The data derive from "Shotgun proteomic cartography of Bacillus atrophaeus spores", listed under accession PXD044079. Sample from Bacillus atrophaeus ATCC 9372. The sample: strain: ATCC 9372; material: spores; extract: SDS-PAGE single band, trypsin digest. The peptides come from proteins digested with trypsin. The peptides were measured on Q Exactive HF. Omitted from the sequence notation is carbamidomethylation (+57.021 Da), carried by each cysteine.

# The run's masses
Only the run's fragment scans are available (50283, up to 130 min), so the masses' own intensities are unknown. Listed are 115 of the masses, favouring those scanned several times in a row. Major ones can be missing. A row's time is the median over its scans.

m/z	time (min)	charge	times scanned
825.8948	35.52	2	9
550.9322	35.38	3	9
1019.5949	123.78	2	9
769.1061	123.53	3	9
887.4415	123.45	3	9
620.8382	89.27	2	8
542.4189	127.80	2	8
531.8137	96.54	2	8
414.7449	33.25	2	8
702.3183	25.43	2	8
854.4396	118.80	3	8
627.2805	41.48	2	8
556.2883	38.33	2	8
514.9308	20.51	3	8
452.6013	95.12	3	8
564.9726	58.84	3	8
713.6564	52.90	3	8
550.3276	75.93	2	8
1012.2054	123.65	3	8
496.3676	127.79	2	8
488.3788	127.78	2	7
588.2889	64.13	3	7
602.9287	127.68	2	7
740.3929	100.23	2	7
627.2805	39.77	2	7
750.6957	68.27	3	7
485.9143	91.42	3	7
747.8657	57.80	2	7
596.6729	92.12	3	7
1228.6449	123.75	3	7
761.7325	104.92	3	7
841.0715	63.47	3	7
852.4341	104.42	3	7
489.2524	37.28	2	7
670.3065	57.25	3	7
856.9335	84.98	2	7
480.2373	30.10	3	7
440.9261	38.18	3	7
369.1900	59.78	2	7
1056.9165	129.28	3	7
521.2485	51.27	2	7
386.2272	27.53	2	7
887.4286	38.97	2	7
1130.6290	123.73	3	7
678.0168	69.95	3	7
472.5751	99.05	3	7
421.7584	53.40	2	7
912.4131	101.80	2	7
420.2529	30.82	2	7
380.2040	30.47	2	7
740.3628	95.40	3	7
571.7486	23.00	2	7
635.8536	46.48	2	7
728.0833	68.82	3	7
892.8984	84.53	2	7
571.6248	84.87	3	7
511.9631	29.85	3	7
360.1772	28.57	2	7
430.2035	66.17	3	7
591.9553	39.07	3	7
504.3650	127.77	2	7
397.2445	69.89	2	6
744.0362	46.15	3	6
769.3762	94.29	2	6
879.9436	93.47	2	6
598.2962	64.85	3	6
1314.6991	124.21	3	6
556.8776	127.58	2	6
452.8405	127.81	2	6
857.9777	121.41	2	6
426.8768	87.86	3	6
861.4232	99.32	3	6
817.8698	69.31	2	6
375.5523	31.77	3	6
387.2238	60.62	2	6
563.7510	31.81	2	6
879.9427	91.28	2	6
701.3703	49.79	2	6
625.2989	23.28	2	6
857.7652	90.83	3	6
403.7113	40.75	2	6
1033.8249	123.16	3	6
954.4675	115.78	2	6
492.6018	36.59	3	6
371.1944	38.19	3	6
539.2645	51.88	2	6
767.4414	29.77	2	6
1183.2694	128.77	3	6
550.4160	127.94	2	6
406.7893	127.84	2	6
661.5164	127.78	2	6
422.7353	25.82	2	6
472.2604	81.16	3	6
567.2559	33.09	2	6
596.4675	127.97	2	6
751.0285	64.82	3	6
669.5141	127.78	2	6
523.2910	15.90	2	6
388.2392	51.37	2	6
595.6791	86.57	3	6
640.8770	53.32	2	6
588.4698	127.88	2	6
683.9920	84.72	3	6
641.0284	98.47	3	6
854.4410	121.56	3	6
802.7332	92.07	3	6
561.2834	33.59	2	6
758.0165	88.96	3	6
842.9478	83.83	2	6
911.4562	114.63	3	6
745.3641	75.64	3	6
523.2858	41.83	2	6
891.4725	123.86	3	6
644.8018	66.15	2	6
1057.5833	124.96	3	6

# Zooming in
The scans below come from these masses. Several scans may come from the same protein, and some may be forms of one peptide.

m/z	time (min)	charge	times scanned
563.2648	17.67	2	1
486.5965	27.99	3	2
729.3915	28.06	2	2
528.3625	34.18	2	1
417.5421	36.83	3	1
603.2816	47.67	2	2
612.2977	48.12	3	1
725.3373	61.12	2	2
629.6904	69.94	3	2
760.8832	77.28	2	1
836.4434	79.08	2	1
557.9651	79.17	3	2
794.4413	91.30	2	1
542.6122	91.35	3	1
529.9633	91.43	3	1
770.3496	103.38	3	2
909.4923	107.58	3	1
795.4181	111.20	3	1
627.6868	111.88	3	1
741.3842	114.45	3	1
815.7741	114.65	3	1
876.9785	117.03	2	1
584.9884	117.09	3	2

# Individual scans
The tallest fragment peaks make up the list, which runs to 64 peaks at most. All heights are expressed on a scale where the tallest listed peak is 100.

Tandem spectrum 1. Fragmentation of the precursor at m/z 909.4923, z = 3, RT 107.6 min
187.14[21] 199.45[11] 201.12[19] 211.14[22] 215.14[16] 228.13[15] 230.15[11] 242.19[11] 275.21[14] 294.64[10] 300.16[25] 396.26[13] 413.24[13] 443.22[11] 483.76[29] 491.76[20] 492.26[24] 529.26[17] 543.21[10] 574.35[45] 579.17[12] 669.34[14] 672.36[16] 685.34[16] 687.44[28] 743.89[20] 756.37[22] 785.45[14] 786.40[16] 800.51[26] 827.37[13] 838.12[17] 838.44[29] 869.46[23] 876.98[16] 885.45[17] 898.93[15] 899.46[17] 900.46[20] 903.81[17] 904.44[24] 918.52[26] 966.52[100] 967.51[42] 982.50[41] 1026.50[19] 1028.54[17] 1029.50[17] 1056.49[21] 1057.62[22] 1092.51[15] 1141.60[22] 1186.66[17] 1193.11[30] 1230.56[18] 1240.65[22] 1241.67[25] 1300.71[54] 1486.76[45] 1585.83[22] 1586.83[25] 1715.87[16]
Labelled peaks:
275.21	y2 +KK
574.35	y5 +GEL
687.44	y6 +L
800.51	y7 +L
1057.62	y9 +EQ
1186.66	y10 +E
1300.71	y11 +N
1486.76	y12 +W
743.89	y12++
1585.83	y13 +V
215.14	b2 +LT
672.36	b6
785.45	b7 +L
1141.60	b10 +NIE
396.26	b4-H2O
187.14	a2
903.81	parent-NH3+++
300.16	internal-LGE
413.24	internal-LLGE
1586.83	y13 M+1
Proposed sequence: LTKAEELNIEVWNEEQLLGELKK (secure)
Protein: DNA ligase (ligA, A0ABN3Z7M8)

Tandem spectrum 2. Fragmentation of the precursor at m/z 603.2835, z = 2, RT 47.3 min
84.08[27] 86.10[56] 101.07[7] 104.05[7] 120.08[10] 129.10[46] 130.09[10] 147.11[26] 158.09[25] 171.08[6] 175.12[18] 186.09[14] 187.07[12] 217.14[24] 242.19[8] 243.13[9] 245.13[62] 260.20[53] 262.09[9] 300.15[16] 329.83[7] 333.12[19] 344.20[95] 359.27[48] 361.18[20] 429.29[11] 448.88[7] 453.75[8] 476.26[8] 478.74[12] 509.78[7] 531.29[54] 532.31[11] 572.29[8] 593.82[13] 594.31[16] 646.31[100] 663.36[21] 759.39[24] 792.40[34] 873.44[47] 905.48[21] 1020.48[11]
Labelled peaks:
175.12	y1 +R
361.18	y3 +GE
531.29	y5 +GL
646.31	y6 +D
759.39	y7 +I
873.44	y8 +N
1020.48	y9 +M[Oxidation]
186.09	b2 +NA
333.12	b3 +M[Oxidation]
158.09	a2
300.15	internal-LGE
86.10	immonium L/I
104.05	immonium M
Proposed sequence: NAM[Oxidation]NIDGLGER (secure)
Protein: DNA ligase (ligA, A0ABN3Z7M8)

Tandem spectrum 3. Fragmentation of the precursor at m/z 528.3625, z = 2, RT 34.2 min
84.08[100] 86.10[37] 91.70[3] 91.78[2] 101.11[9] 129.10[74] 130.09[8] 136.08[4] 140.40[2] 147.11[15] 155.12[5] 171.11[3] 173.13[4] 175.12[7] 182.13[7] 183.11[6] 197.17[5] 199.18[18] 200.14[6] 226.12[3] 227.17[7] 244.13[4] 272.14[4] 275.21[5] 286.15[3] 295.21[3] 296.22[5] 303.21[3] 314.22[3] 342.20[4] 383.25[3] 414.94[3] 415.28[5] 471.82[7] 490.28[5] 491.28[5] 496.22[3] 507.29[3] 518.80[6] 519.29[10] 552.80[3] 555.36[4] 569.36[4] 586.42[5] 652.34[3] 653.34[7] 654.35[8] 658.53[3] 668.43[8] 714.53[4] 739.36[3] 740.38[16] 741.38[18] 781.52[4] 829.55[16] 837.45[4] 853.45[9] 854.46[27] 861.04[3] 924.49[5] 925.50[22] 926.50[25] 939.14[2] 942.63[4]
Labelled peaks:
147.11	y1 +K
275.21	y2 +K
586.42	y5 +VVI
714.53	y6 +K
829.55	y7 +D
415.28	y7++
942.63	y8 +L
471.82	y8++
227.17	b2 +IL
342.20	b3 +D
569.36	b5 +KV
668.43	b6 +V
781.52	b7 +I
129.10	y1-H2O
130.09	y1-NH3
199.18	a2
84.08	immonium K-NH3
86.10	immonium L/I
101.11	immonium K
Proposed sequence: ILDKVVIKK (secure)
Protein: DNA ligase (ligA, A0ABN3Z7M8)

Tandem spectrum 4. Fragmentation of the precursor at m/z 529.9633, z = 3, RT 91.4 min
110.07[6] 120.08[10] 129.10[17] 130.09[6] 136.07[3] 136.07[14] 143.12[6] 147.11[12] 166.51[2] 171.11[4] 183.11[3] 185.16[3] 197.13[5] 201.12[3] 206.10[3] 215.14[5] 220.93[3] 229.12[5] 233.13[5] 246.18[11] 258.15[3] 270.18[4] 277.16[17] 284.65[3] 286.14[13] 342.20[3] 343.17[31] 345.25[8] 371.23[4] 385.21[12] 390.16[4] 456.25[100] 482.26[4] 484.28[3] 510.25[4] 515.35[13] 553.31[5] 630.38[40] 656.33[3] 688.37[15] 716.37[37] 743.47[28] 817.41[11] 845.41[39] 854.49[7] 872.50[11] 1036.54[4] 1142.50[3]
Labelled peaks:
147.11	y1 +K
246.18	y2 +V
345.25	y3 +V
515.35	y5 +GI
630.38	y6 +D
743.47	y7 +I
872.50	y8 +E
343.17	b3 +RAD
456.25	b4 +L
553.31	b5 +P
277.16	b5++
716.37	b6 +Y
845.41	b7 +E
129.10	y1-H2O
130.09	y1-NH3
854.49	y8-H2O
688.37	a6
817.41	a7
143.12	internal-GI-CO
171.11	internal-GI
201.12	internal-DL-CO
229.12	internal-DL
270.18	internal-GIV
286.14	internal-IDG
385.21	internal-DGIV
390.16	internal-PYE
136.07	immonium Y
Proposed sequence: RADLPYEIDGIVVK (secure)
Protein: DNA ligase (ligA, A0ABN3Z7M8)

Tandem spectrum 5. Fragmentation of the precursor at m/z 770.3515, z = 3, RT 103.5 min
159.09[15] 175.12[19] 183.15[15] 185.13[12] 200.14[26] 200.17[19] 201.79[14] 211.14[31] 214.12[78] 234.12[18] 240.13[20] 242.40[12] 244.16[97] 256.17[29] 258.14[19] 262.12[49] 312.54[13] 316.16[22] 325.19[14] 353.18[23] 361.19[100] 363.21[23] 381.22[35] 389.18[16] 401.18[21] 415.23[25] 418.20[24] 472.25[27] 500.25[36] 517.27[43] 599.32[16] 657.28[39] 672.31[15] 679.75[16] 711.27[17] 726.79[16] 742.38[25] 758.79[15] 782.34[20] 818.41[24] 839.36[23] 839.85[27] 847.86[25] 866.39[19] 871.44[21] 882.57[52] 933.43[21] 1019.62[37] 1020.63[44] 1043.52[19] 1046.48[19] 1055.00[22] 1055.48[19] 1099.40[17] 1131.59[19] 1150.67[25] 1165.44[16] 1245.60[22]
Labelled peaks: no ion series assigned
Proposed sequence: no peptide assigned

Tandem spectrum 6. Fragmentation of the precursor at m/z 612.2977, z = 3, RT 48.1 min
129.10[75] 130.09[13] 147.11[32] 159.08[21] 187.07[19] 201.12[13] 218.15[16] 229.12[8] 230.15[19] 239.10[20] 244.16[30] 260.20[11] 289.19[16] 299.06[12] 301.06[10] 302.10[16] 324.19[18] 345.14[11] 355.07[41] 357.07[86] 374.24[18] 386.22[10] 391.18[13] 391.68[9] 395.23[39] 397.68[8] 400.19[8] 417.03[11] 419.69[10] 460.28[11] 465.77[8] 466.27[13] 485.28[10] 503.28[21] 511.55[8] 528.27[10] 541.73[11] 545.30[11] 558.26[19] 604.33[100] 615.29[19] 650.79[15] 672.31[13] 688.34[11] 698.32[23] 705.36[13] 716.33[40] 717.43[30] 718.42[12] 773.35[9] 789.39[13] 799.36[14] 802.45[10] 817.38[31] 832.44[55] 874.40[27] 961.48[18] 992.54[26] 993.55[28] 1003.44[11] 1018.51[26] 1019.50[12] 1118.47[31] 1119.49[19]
Labelled peaks:
147.11	y1 +K
260.20	y2 +L
374.24	y3 +N
503.28	y4 +E
604.33	y5 +T
832.44	y7 +DI
961.48	y8 +E
1018.51	y9 +G
386.22	b4
558.26	b6 +GD
615.29	b7 +G
716.33	b8 +T
817.38	b9 +T
874.40	b10 +G
1003.44	b11 +E
1118.47	b12 +D
129.10	y1-H2O
130.09	y1-NH3
485.28	y4-H2O
698.32	b8-H2O
799.36	b9-H2O
400.19	b9-H2O++
688.34	a8
159.08	internal-GT
187.07	internal-GE
201.12	internal-DI-CO
229.12	internal-DI
302.10	internal-GED
345.14	internal-TEN
Proposed sequence: GATRGDGTTGEDITENLK (secure)
Protein: DNA ligase (ligA, A0ABN3Z7M8)

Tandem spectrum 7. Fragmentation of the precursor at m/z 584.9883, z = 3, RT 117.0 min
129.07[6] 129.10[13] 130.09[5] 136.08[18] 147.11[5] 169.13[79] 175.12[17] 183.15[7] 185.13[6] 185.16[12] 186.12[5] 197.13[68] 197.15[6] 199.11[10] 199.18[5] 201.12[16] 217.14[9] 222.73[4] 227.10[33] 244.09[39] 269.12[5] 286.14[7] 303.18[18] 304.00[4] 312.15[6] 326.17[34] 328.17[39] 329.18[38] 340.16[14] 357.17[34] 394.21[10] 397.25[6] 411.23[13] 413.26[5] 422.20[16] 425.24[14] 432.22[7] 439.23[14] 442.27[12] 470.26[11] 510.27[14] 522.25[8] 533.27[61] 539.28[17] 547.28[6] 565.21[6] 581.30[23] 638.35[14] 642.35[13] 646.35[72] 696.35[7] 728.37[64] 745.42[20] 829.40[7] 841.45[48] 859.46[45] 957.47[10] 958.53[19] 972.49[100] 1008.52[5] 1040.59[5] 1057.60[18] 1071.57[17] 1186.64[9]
Labelled peaks:
175.12	y1 +R
303.18	y2 +Q
432.22	y3 +E
533.27	y4 +T
646.35	y5 +L
745.42	y6 +V
859.46	y7 +N
958.53	y8 +V
1057.60	y9 +V
1186.64	y10 +E
642.35	y11++ +P
841.45	y15++
129.07	b2 +AG
244.09	b3 +D
357.17	b4 +I
470.26	b5 +I
696.35	b7 +PE
1008.52	b10 +VVN
1040.59	y9-NH3
329.18	a4
442.27	a5
326.17	internal-PEV
425.24	internal-PEVV
539.28	internal-PEVVN
638.35	internal-PEVVNV
Proposed sequence: AGDIIPEVVNVLTEQR (secure)
Protein: DNA ligase (ligA, A0ABN3Z7M8)

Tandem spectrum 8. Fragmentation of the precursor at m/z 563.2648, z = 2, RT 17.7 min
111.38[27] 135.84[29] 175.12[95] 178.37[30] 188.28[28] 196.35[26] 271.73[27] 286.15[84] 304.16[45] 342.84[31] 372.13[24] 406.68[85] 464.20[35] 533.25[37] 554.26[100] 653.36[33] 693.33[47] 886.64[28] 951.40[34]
Labelled peaks: no ion series assigned
Proposed sequence: unassigned

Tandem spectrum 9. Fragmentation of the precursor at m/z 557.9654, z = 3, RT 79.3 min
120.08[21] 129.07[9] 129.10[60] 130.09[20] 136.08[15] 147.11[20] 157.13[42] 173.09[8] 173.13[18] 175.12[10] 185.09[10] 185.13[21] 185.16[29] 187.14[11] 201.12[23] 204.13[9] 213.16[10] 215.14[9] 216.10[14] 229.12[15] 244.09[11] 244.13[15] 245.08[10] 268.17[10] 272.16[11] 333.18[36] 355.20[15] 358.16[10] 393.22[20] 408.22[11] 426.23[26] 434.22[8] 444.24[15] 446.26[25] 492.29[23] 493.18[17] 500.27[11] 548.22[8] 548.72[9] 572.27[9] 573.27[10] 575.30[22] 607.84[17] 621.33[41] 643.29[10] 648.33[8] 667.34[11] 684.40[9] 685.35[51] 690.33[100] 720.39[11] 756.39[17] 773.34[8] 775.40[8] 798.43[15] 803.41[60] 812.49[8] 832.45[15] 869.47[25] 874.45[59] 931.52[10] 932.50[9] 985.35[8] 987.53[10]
Labelled peaks:
147.11	y1 +K
333.18	y3 +GE
446.26	y4 +I
575.30	y5 +E
690.33	y6 +D
803.41	y7 +I
874.45	y8 +A
987.53	y9 +L
572.27	b5
685.35	b6 +L
798.43	b7 +L
869.47	b8 +A
129.10	y1-H2O
130.09	y1-NH3
667.34	b6-H2O
426.23	b8-H2O++
157.13	internal-LA-CO
185.13	internal-LA
201.12	internal-ID-CO
229.12	internal-ID
245.08	internal-DE
358.16	internal-IDE
500.27	internal-KEEL
Proposed sequence: ANKEELLAIDEIGEK (secure)
Protein: DNA ligase (ligA, A0ABN3Z7M8)

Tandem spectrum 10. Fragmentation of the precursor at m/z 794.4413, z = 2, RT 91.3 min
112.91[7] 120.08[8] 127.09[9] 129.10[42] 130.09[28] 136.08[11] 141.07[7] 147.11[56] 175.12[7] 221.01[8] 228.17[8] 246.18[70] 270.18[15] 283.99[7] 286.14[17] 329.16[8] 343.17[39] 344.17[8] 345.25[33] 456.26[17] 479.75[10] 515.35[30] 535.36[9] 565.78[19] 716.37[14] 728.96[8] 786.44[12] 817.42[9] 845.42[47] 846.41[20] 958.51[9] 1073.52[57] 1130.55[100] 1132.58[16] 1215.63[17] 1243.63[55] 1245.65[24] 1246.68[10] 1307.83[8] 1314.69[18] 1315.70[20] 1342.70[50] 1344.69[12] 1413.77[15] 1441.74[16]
Same neutral mass as scan 4, at another charge and at about the same time. The peaks in common include scan 4's b3, b4, b6, b7, y1, y2, y3 and y5.
Labelled peaks:
147.11	y1 +K
246.18	y2 +V
345.25	y3 +V
515.35	y5 +GI
343.17	b3 +RAD
456.26	b4 +L
716.37	b6 +PY
845.42	b7 +E
958.51	b8 +I
479.75	b8++
1073.52	b9 +D
1130.55	b10 +G
565.78	b10++
1243.63	b11 +I
1342.70	b12 +V
1441.74	b13 +V
129.10	y1-H2O
130.09	y1-NH3
228.17	y2-H2O
1413.77	y13-H2O
817.42	a7
1215.63	a11
270.18	internal-GIV
286.14	internal-IDG
136.08	immonium Y
Proposed sequence: RADLPYEIDGIVVK (secure)
Protein: DNA ligase (ligA, A0ABN3Z7M8)

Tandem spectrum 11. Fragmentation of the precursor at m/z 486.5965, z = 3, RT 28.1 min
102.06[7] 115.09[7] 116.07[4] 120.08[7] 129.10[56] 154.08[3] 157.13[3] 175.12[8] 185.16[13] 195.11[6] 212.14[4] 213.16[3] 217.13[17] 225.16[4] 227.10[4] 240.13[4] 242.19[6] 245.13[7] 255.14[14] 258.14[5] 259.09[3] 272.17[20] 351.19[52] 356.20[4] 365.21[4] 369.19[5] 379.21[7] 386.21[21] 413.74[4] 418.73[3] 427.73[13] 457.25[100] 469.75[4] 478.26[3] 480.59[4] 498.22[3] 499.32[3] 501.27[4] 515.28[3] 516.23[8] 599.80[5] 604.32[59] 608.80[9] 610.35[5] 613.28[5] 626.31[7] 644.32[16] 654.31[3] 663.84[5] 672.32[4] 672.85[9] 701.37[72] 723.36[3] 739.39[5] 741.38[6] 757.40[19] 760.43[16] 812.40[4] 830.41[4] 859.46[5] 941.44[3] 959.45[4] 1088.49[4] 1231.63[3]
Labelled peaks:
175.12	y1 +R
272.17	y2 +P
386.21	y3 +N
457.25	y4 +A
604.32	y5 +F
701.37	y6 +P
351.19	y6++
830.41	y7 +E
959.45	y8 +E
1088.49	y9 +E
608.80	y10++ +K
672.85	y11++ +K
242.19	b2 +LK
499.32	b4 +KE
757.40	b6 +EE
379.21	b6++
427.73	b7++ +P
501.27	b8++ +F
255.14	y2-NH3
369.19	y3-NH3
812.40	y7-H2O
941.44	y8-H2O
599.80	y10-H2O++
663.84	y11-H2O++
225.16	b2-NH3
610.35	b5-H2O
739.39	b6-H2O
418.73	b7-H2O++
480.59	parent-H2O+++
217.13	internal-PF-CO
227.10	internal-EP
240.13	internal-KE-H2O
245.13	internal-PF
258.14	internal-KE
259.09	internal-EE
515.28	internal-KKEE
516.23	internal-KEEE
102.06	immonium E
120.08	immonium F
Proposed sequence: LKKEEEPFANPR (secure)
Protein: DNA ligase (ligA, A0ABN3Z7M8)

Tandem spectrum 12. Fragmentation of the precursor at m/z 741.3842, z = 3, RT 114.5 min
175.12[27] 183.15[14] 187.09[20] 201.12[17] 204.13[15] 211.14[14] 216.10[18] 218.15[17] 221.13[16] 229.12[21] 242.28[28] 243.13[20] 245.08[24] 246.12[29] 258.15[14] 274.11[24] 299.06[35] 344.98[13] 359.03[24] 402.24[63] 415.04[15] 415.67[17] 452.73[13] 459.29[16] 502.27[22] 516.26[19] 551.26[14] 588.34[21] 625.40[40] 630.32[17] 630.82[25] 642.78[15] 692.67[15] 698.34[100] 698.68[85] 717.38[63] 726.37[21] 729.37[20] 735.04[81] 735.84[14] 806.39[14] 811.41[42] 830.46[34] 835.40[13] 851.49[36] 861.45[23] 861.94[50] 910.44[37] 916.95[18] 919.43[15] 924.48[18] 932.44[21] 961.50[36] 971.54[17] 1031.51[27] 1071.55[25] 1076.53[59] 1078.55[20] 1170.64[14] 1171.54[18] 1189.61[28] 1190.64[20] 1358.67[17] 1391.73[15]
Labelled peaks:
218.15	y2 +AK
459.29	y4 +LQ
588.34	y5 +E
717.38	y6 +E
830.46	y7 +I
961.50	y8 +M
1076.53	y9 +D
1189.61	y10 +I
932.44	b8
1031.51	b9 +V
516.26	b9++
630.32	b11++ +ID
201.12	y2-NH3
229.12	b4-NH3++
735.04	parent-NH3+++
630.82	b11++ M+1
Proposed sequence: KKCGTIDEVIDMIEELQAK picked at isotope +2 (secure)
Protein: DNA ligase (ligA, A0ABN3Z7M8)

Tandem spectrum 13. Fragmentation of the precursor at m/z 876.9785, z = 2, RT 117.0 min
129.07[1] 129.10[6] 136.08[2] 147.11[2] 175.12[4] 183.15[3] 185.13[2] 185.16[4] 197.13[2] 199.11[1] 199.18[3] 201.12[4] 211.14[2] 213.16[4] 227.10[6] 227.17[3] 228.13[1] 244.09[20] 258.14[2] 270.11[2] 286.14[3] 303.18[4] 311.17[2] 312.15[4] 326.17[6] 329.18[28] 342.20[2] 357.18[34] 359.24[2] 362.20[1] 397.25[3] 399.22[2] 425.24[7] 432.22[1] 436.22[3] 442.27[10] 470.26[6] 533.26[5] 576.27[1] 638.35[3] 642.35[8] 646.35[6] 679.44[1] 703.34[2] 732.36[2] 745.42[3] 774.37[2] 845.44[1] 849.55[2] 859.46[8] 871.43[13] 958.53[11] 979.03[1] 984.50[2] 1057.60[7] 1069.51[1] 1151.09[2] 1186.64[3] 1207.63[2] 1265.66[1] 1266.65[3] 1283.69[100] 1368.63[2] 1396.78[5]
The same neutral mass as scan 7, in a different charge state and at about the same time. Shared peaks include scan 7's y4, y5, y6, y7, y8, y9, y10 and y11++.
Labelled peaks:
175.12	y1 +R
303.18	y2 +Q
432.22	y3 +E
533.26	y4 +T
646.35	y5 +L
745.42	y6 +V
859.46	y7 +N
958.53	y8 +V
1057.60	y9 +V
1186.64	y10 +E
1283.69	y11 +P
642.35	y11++
1396.78	y12 +I
129.07	b2 +AG
244.09	b3 +D
357.18	b4 +I
470.26	b5 +I
329.18	a4
442.27	a5
183.15	internal-IP-CO
185.16	internal-VL-CO
199.11	internal-PE-CO
199.18	internal-II-CO
211.14	internal-IP
213.16	internal-VL
227.10	internal-PE
227.17	internal-II
286.14	internal-GDI
326.17	internal-PEV
342.20	internal-DII
399.22	internal-GDII
425.24	internal-PEVV
638.35	internal-PEVVNV
Proposed sequence: AGDIIPEVVNVLTEQR (secure)
Protein: DNA ligase (ligA, A0ABN3Z7M8)

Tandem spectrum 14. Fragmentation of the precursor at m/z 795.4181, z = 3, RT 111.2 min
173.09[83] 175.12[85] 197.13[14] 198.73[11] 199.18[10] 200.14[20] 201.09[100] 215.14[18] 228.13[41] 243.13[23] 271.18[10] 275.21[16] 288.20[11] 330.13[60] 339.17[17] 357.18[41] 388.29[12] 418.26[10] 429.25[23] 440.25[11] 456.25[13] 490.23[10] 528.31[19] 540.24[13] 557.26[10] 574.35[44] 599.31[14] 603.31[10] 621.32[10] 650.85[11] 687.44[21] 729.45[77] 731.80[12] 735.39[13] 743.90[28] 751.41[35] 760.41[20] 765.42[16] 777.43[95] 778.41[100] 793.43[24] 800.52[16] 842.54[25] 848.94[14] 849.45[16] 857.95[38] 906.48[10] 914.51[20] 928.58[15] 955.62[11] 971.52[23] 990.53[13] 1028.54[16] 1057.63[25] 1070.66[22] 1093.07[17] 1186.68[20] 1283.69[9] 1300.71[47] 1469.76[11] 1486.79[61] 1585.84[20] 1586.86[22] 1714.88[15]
Against scan 1, this peptide measures about 342.22 Da lighter. Recurring here: scan 1's y6, y7, y9, y10, y11, y12, y12++ and y13. Shifted by that mass: that scan's b6 to 330.13 (b3 here).
Labelled peaks:
275.21	y2 +KK
388.29	y3 +L
574.35	y5 +GE
687.44	y6 +L
800.52	y7 +L
928.58	y8 +Q
1057.63	y9 +E
1186.68	y10 +E
1300.71	y11 +N
650.85	y11++
1486.79	y12 +W
743.90	y12++
1585.84	y13 +V
793.43	y13++
1714.88	y14 +E
857.95	y14++
914.51	y15++ +I
971.52	y16++ +N
201.09	b2 +AE
330.13	b3 +E
557.26	b5 +LN
1283.69	y11-NH3
1469.76	y12-NH3
735.39	y12-NH3++
848.94	y14-H2O++
849.45	y14-NH3++
540.24	b5-NH3
173.09	a2
200.14	internal-LN-CO
215.14	internal-EL-CO
228.13	internal-LN
243.13	internal-EL
339.17	internal-ELN-H2O
357.18	internal-ELN
456.25	internal-NIEV
1586.86	y13 M+1
Proposed sequence: AEELNIEVWNEEQLLGELKK (secure)
Protein: DNA ligase (ligA, A0ABN3Z7M8)
Probably co-isolated: YGDGGADLLPLTGLTK (2+, m/z 795.92): y4 418.26, y7 729.45, y8 842.54, y9 955.62

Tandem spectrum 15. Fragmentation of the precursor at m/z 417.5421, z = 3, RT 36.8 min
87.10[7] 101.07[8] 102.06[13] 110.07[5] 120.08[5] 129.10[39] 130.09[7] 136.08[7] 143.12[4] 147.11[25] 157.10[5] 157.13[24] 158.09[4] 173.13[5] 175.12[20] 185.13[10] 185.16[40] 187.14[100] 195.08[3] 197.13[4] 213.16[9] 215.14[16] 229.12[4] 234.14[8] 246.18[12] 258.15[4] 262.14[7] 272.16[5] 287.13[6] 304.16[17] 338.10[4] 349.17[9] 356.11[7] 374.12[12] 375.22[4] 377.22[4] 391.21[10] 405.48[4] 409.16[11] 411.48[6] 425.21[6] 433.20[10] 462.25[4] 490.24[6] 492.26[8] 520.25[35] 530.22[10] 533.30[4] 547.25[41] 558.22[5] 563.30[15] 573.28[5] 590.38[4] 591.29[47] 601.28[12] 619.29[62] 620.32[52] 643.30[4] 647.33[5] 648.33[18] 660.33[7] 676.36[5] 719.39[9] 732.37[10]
Labelled peaks:
175.12	y1 +R
304.16	y2 +E
433.20	y3 +E
547.25	y4 +N
660.33	y5 +L
391.21	b3 +RSF
520.25	b4 +E
591.29	b5 +A
158.09	y1-NH3
287.13	y2-NH3
530.22	y4-NH3
643.30	y5-NH3
492.26	a4
563.30	a5
102.06	immonium E
120.08	immonium F
Proposed sequence: RSFEALNEER (secure)
Protein: DNA ligase (ligA, A0ABN3Z7M8)

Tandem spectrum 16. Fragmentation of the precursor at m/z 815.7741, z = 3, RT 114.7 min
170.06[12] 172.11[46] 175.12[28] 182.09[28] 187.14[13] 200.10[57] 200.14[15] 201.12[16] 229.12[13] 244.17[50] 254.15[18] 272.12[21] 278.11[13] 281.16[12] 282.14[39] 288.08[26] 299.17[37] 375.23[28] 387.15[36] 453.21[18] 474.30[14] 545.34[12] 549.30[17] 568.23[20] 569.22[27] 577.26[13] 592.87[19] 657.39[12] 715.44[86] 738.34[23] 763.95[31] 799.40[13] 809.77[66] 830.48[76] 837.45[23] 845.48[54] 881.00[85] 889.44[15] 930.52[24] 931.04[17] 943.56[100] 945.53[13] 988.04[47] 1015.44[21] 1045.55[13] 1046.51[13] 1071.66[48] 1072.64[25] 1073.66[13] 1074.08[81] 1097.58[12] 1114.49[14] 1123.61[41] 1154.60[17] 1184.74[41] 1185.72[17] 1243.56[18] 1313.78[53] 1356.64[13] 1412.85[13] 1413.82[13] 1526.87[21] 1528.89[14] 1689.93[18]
Labelled peaks:
175.12	y1 +R
375.23	y3 +SL
474.30	y4 +V
545.34	y5 +A
715.44	y7 +GL
830.48	y8 +D
943.56	y9 +I
1071.66	y10 +K
1184.74	y11 +L
592.87	y11++
1313.78	y12 +E
657.39	y12++
1412.85	y13 +V
1526.87	y14 +N
763.95	y14++
1689.93	y15 +Y
845.48	y15++
881.00	y16++ +A
930.52	y17++ +V
988.04	y18++ +D
1045.55	y19++ +D
1074.08	y20++ +G
1123.61	y21++ +V
200.10	b2 +QA
299.17	b3 +V
182.09	b2-H2O
281.16	b3-H2O
282.14	b3-NH3
453.21	b5-H2O
568.23	b6-H2O
569.22	b6-NH3
738.34	b8-H2O
1015.44	b10-H2O
1243.56	b12-H2O
1356.64	b13-H2O
172.11	a2
809.77	parent-H2O+++
201.12	internal-SL
229.12	internal-VE
272.12	internal-VGD
278.11	internal-YN
288.08	internal-GDD
387.15	internal-VGDD
Proposed sequence: QAVGDDVAYNVELKIDGLAVSLR (secure)
Protein: DNA ligase (ligA, A0ABN3Z7M8)

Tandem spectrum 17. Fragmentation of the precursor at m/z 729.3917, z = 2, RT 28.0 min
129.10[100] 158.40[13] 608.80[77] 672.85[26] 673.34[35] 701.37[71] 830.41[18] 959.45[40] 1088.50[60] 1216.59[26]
The same neutral mass as scan 11, at another charge and at about the same time. Recurring here: that scan's y6, y7, y8, y9, y10++ and y11++.
Labelled peaks:
701.37	y6
830.41	y7 +E
959.45	y8 +E
1088.50	y9 +E
1216.59	y10 +K
608.80	y10++
672.85	y11++ +K
673.34	y11++ M+1
Proposed sequence: LKKEEEPFANPR (secure)
Protein: DNA ligase (ligA, A0ABN3Z7M8)

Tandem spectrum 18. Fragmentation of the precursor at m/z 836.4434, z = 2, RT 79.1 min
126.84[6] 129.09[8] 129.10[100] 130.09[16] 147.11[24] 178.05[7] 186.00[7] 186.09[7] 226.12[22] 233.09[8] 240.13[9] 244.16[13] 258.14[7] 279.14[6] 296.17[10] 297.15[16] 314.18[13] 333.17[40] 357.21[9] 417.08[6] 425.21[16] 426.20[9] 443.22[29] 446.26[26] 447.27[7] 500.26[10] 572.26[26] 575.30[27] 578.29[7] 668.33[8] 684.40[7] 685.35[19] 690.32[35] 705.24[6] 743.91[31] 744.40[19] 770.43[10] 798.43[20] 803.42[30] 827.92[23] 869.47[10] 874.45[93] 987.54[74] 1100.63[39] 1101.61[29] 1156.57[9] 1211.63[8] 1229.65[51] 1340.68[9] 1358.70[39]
Same neutral mass as scan 9, at another charge and at about the same time. The peaks in common include scan 9's y1, y3, y4, y5, y6, y7, y8 and y9.
Labelled peaks:
147.11	y1 +K
333.17	y3 +GE
446.26	y4 +I
575.30	y5 +E
690.32	y6 +D
803.42	y7 +I
874.45	y8 +A
987.54	y9 +L
1100.63	y10 +L
1229.65	y11 +E
1358.70	y12 +E
743.91	y13++ +K
186.09	b2 +AN
314.18	b3 +K
443.22	b4 +E
572.26	b5 +E
685.35	b6 +L
798.43	b7 +L
869.47	b8 +A
129.10	y1-H2O
130.09	y1-NH3
258.14	y2-H2O
1211.63	y11-H2O
1340.68	y12-H2O
296.17	b3-H2O
297.15	b3-NH3
425.21	b4-H2O
426.20	b4-NH3
668.33	b6-NH3
770.43	a7
827.92	parent-NH3++
Proposed sequence: ANKEELLAIDEIGEK (secure)
Protein: DNA ligase (ligA, A0ABN3Z7M8)

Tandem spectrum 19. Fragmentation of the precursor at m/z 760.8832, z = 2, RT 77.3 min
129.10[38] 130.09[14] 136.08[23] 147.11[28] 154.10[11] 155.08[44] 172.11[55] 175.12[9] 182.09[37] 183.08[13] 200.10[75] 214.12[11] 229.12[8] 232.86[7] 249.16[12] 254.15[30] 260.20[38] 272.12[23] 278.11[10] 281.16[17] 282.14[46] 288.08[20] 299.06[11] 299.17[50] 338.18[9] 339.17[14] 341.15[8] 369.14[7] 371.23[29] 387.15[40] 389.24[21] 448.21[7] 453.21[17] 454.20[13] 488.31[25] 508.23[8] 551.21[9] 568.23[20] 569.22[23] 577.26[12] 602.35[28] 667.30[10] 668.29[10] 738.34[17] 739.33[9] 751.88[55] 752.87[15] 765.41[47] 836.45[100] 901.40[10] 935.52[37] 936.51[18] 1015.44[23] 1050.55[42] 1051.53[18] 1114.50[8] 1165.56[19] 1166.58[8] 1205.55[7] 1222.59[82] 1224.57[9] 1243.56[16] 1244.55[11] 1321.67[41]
Against scan 16, the neutral mass is about 924.55 Da lighter. Recurring here: scan 16's b2 and b3. Moved by the same mass: that scan's y10 to 147.11 (y1 here), y11 to 260.20 (y2 here), y12 to 389.24 (y3 here), y13 to 488.31 (y4 here).
Labelled peaks:
147.11	y1 +K
260.20	y2 +L
389.24	y3 +E
488.31	y4 +V
602.35	y5 +N
765.41	y6 +Y
836.45	y7 +A
935.52	y8 +V
1050.55	y9 +D
1165.56	y10 +D
1222.59	y11 +G
1321.67	y12 +V
200.10	b2 +QA
299.17	b3 +V
129.10	y1-H2O
130.09	y1-NH3
371.23	y3-H2O
182.09	b2-H2O
183.08	b2-NH3
281.16	b3-H2O
282.14	b3-NH3
338.18	b4-H2O
339.17	b4-NH3
453.21	b5-H2O
454.20	b5-NH3
568.23	b6-H2O
569.22	b6-NH3
667.30	b7-H2O
668.29	b7-NH3
738.34	b8-H2O
739.33	b8-NH3
901.40	b9-H2O
1015.44	b10-H2O
1243.56	b12-H2O
1244.55	b12-NH3
172.11	a2
751.88	parent-H2O++
214.12	internal-NV
229.12	internal-VE
272.12	internal-VGD
278.11	internal-YN
288.08	internal-GDD
387.15	internal-VGDD
136.08	immonium Y
Proposed sequence: QAVGDDVAYNVELK (secure)
Protein: DNA ligase (ligA, A0ABN3Z7M8)

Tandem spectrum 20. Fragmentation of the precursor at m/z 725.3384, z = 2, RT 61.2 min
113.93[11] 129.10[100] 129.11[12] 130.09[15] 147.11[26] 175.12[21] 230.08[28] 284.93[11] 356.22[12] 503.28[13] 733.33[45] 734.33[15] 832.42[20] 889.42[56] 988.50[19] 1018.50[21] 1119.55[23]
Relative to scan 6, this peptide measures about 385.21 Da lighter. The peaks in common include scan 6's y1, y4 and y9. Moved by the same mass: that scan's b7 to 230.08 (b3 here).
Labelled peaks:
147.11	y1 +K
503.28	y4 +ENL
1018.50	y9
1119.55	y10 +T
230.08	b3 +GDG
129.10	y1-H2O
130.09	y1-NH3
Proposed sequence: GDGTTGEDITENLK (probable)
Protein: DNA ligase (ligA, A0ABN3Z7M8)

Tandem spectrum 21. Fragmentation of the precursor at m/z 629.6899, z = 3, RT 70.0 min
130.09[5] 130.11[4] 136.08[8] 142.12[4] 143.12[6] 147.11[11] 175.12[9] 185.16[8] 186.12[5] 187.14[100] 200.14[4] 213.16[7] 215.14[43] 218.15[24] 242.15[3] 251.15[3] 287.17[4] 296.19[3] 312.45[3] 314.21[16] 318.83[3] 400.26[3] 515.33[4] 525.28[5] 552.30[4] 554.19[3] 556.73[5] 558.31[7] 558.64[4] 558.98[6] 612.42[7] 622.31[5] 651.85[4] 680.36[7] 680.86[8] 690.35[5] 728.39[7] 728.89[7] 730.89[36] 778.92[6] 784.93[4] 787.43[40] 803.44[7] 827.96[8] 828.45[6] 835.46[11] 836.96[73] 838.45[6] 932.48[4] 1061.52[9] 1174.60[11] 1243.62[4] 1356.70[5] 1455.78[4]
Labelled peaks:
147.11	y1 +K
218.15	y2 +A
690.35	y6
803.44	y7 +L
932.48	y8 +E
1061.52	y9 +E
1174.60	y10 +L
651.85	y11++ +K
680.36	y12++ +G
730.89	y13++ +T
787.43	y14++ +L
836.96	y15++ +V
558.31	y15+++
215.14	b2 +TI
314.21	b3 +V
835.46	b15++
130.09	y1-NH3
200.14	y2-H2O
778.92	y14-NH3++
827.96	y15-H2O++
828.45	y15-NH3++
296.19	b3-H2O
187.14	a2
185.16	internal-IV-CO
186.12	internal-GK
213.16	internal-IV
287.17	internal-TGK
680.86	y12++ M+1
Proposed sequence: TIVLTGKLEELSRNDAK (secure)
Protein: DNA ligase (ligA, A0ABN3Z7M8)

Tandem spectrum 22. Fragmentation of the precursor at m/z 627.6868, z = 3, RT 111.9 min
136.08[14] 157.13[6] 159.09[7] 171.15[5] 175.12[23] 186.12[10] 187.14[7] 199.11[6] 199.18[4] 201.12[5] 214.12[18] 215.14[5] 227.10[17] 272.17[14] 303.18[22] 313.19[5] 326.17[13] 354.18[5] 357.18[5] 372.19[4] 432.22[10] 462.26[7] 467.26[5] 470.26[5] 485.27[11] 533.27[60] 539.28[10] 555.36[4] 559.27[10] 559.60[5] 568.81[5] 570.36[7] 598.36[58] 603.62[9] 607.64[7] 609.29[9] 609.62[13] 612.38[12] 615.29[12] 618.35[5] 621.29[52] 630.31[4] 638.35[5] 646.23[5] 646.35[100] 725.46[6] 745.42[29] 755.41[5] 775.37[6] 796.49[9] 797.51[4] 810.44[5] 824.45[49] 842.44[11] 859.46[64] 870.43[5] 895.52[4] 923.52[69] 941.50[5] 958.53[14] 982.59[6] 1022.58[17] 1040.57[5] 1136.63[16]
Against scan 7, the neutral mass is about 128.10 Da heavier. The peaks in common include scan 7's y1, y2, y3, y4, y5, y6, y7 and y8. Moved by the same mass: scan 7's b3 to 372.19 (b4 here), b4 to 485.27 (b5 here), b5 to 598.36 (b6 here), b7 to 824.45 (b8 here), b10 to 1136.63 (b11 here).
Labelled peaks:
175.12	y1 +R
303.18	y2 +Q
432.22	y3 +E
533.27	y4 +T
646.35	y5 +L
745.42	y6 +V
859.46	y7 +N
958.53	y8 +V
372.19	b4
485.27	b5 +I
598.36	b6 +I
824.45	b8 +PE
923.52	b9 +V
462.26	b9++
1022.58	b10 +V
1136.63	b11 +N
568.81	b11++
618.35	b12++ +V
842.44	y7-NH3
941.50	y8-NH3
1040.57	y9-NH3
354.18	b4-H2O
467.26	b5-H2O
570.36	a6
895.52	a9
186.12	internal-VN-CO
187.14	internal-LT-CO
199.11	internal-PE-CO
214.12	internal-VN
215.14	internal-LT
227.10	internal-PE
313.19	internal-VVN
326.17	internal-PEV
357.18	internal-AGDI
539.28	internal-PEVVN
638.35	internal-PEVVNV
Proposed sequence: KAGDIIPEVVNVLTEQR (secure)
Protein: DNA ligase (ligA, A0ABN3Z7M8)

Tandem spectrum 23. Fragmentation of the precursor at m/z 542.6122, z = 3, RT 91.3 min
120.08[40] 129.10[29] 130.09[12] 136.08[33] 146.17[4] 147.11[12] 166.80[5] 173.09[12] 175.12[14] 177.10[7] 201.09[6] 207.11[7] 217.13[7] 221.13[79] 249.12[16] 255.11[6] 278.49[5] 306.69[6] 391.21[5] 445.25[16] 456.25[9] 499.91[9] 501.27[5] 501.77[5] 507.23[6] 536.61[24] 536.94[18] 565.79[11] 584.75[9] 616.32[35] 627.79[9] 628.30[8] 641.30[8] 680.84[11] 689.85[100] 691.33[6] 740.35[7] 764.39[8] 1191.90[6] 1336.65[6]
Labelled peaks:
147.11	y1 +K
391.21	y7++
456.25	b4
584.75	b10++
641.30	b11++ +I
740.35	b13++ +VV
129.10	y1-H2O
130.09	y1-NH3
764.39	y7-NH3
691.33	y12-NH3++
536.61	parent-H2O+++
536.94	parent-NH3+++
136.08	immonium Y
Proposed sequence: RADLPYEIDGIVVK + a calcium ion in place of two protons (+37.947 Da) (site open) (uncertain)
Protein: DNA ligase (ligA, A0ABN3Z7M8), if the peptide is right

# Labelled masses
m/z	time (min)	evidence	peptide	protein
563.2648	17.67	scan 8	unknown	-
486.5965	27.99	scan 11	LKKEEEPFANPR	ligA
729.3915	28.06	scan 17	LKKEEEPFANPR	ligA
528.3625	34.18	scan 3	ILDKVVIKK	ligA
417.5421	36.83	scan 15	RSFEALNEER	ligA
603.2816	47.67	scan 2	NAM[Oxidation]NIDGLGER	ligA
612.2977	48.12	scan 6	GATRGDGTTGEDITENLK	ligA
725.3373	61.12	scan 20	GDGTTGEDITENLK	ligA
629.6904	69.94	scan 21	TIVLTGKLEELSRNDAK	ligA
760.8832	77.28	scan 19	QAVGDDVAYNVELK	ligA
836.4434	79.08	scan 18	ANKEELLAIDEIGEK	ligA
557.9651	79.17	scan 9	ANKEELLAIDEIGEK	ligA
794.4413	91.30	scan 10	RADLPYEIDGIVVK	ligA
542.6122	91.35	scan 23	RADLPYEIDGIVVK + a calcium ion in place of two protons (+37.947 Da) (site open) (only a guess)	ligA, if the peptide is right
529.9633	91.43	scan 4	RADLPYEIDGIVVK	ligA
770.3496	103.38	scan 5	unknown	-
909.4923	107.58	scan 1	LTKAEELNIEVWNEEQLLGELKK	ligA
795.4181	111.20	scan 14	AEELNIEVWNEEQLLGELKK	ligA
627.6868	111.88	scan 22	KAGDIIPEVVNVLTEQR	ligA
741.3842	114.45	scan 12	KKCGTIDEVIDMIEELQAK picked at isotope +2	ligA
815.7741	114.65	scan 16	QAVGDDVAYNVELKIDGLAVSLR	ligA
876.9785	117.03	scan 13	AGDIIPEVVNVLTEQR	ligA
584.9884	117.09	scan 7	AGDIIPEVVNVLTEQR	ligA

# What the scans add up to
- Scans 1, 2, 3, 4, 6, 7, 9, 10, 11, 12, 13, 14, 15, 16, 17, 18, 19, 20, 21 and 22: 16 peptides of DNA ligase (ligA, A0ABN3Z7M8). These scans cover residues 102-124, 133-150, 176-197, 254-286, 367-391, 442-452, 536-550, 599-615 and 646-668 of its 668 residues. Scan 23 may belong here too.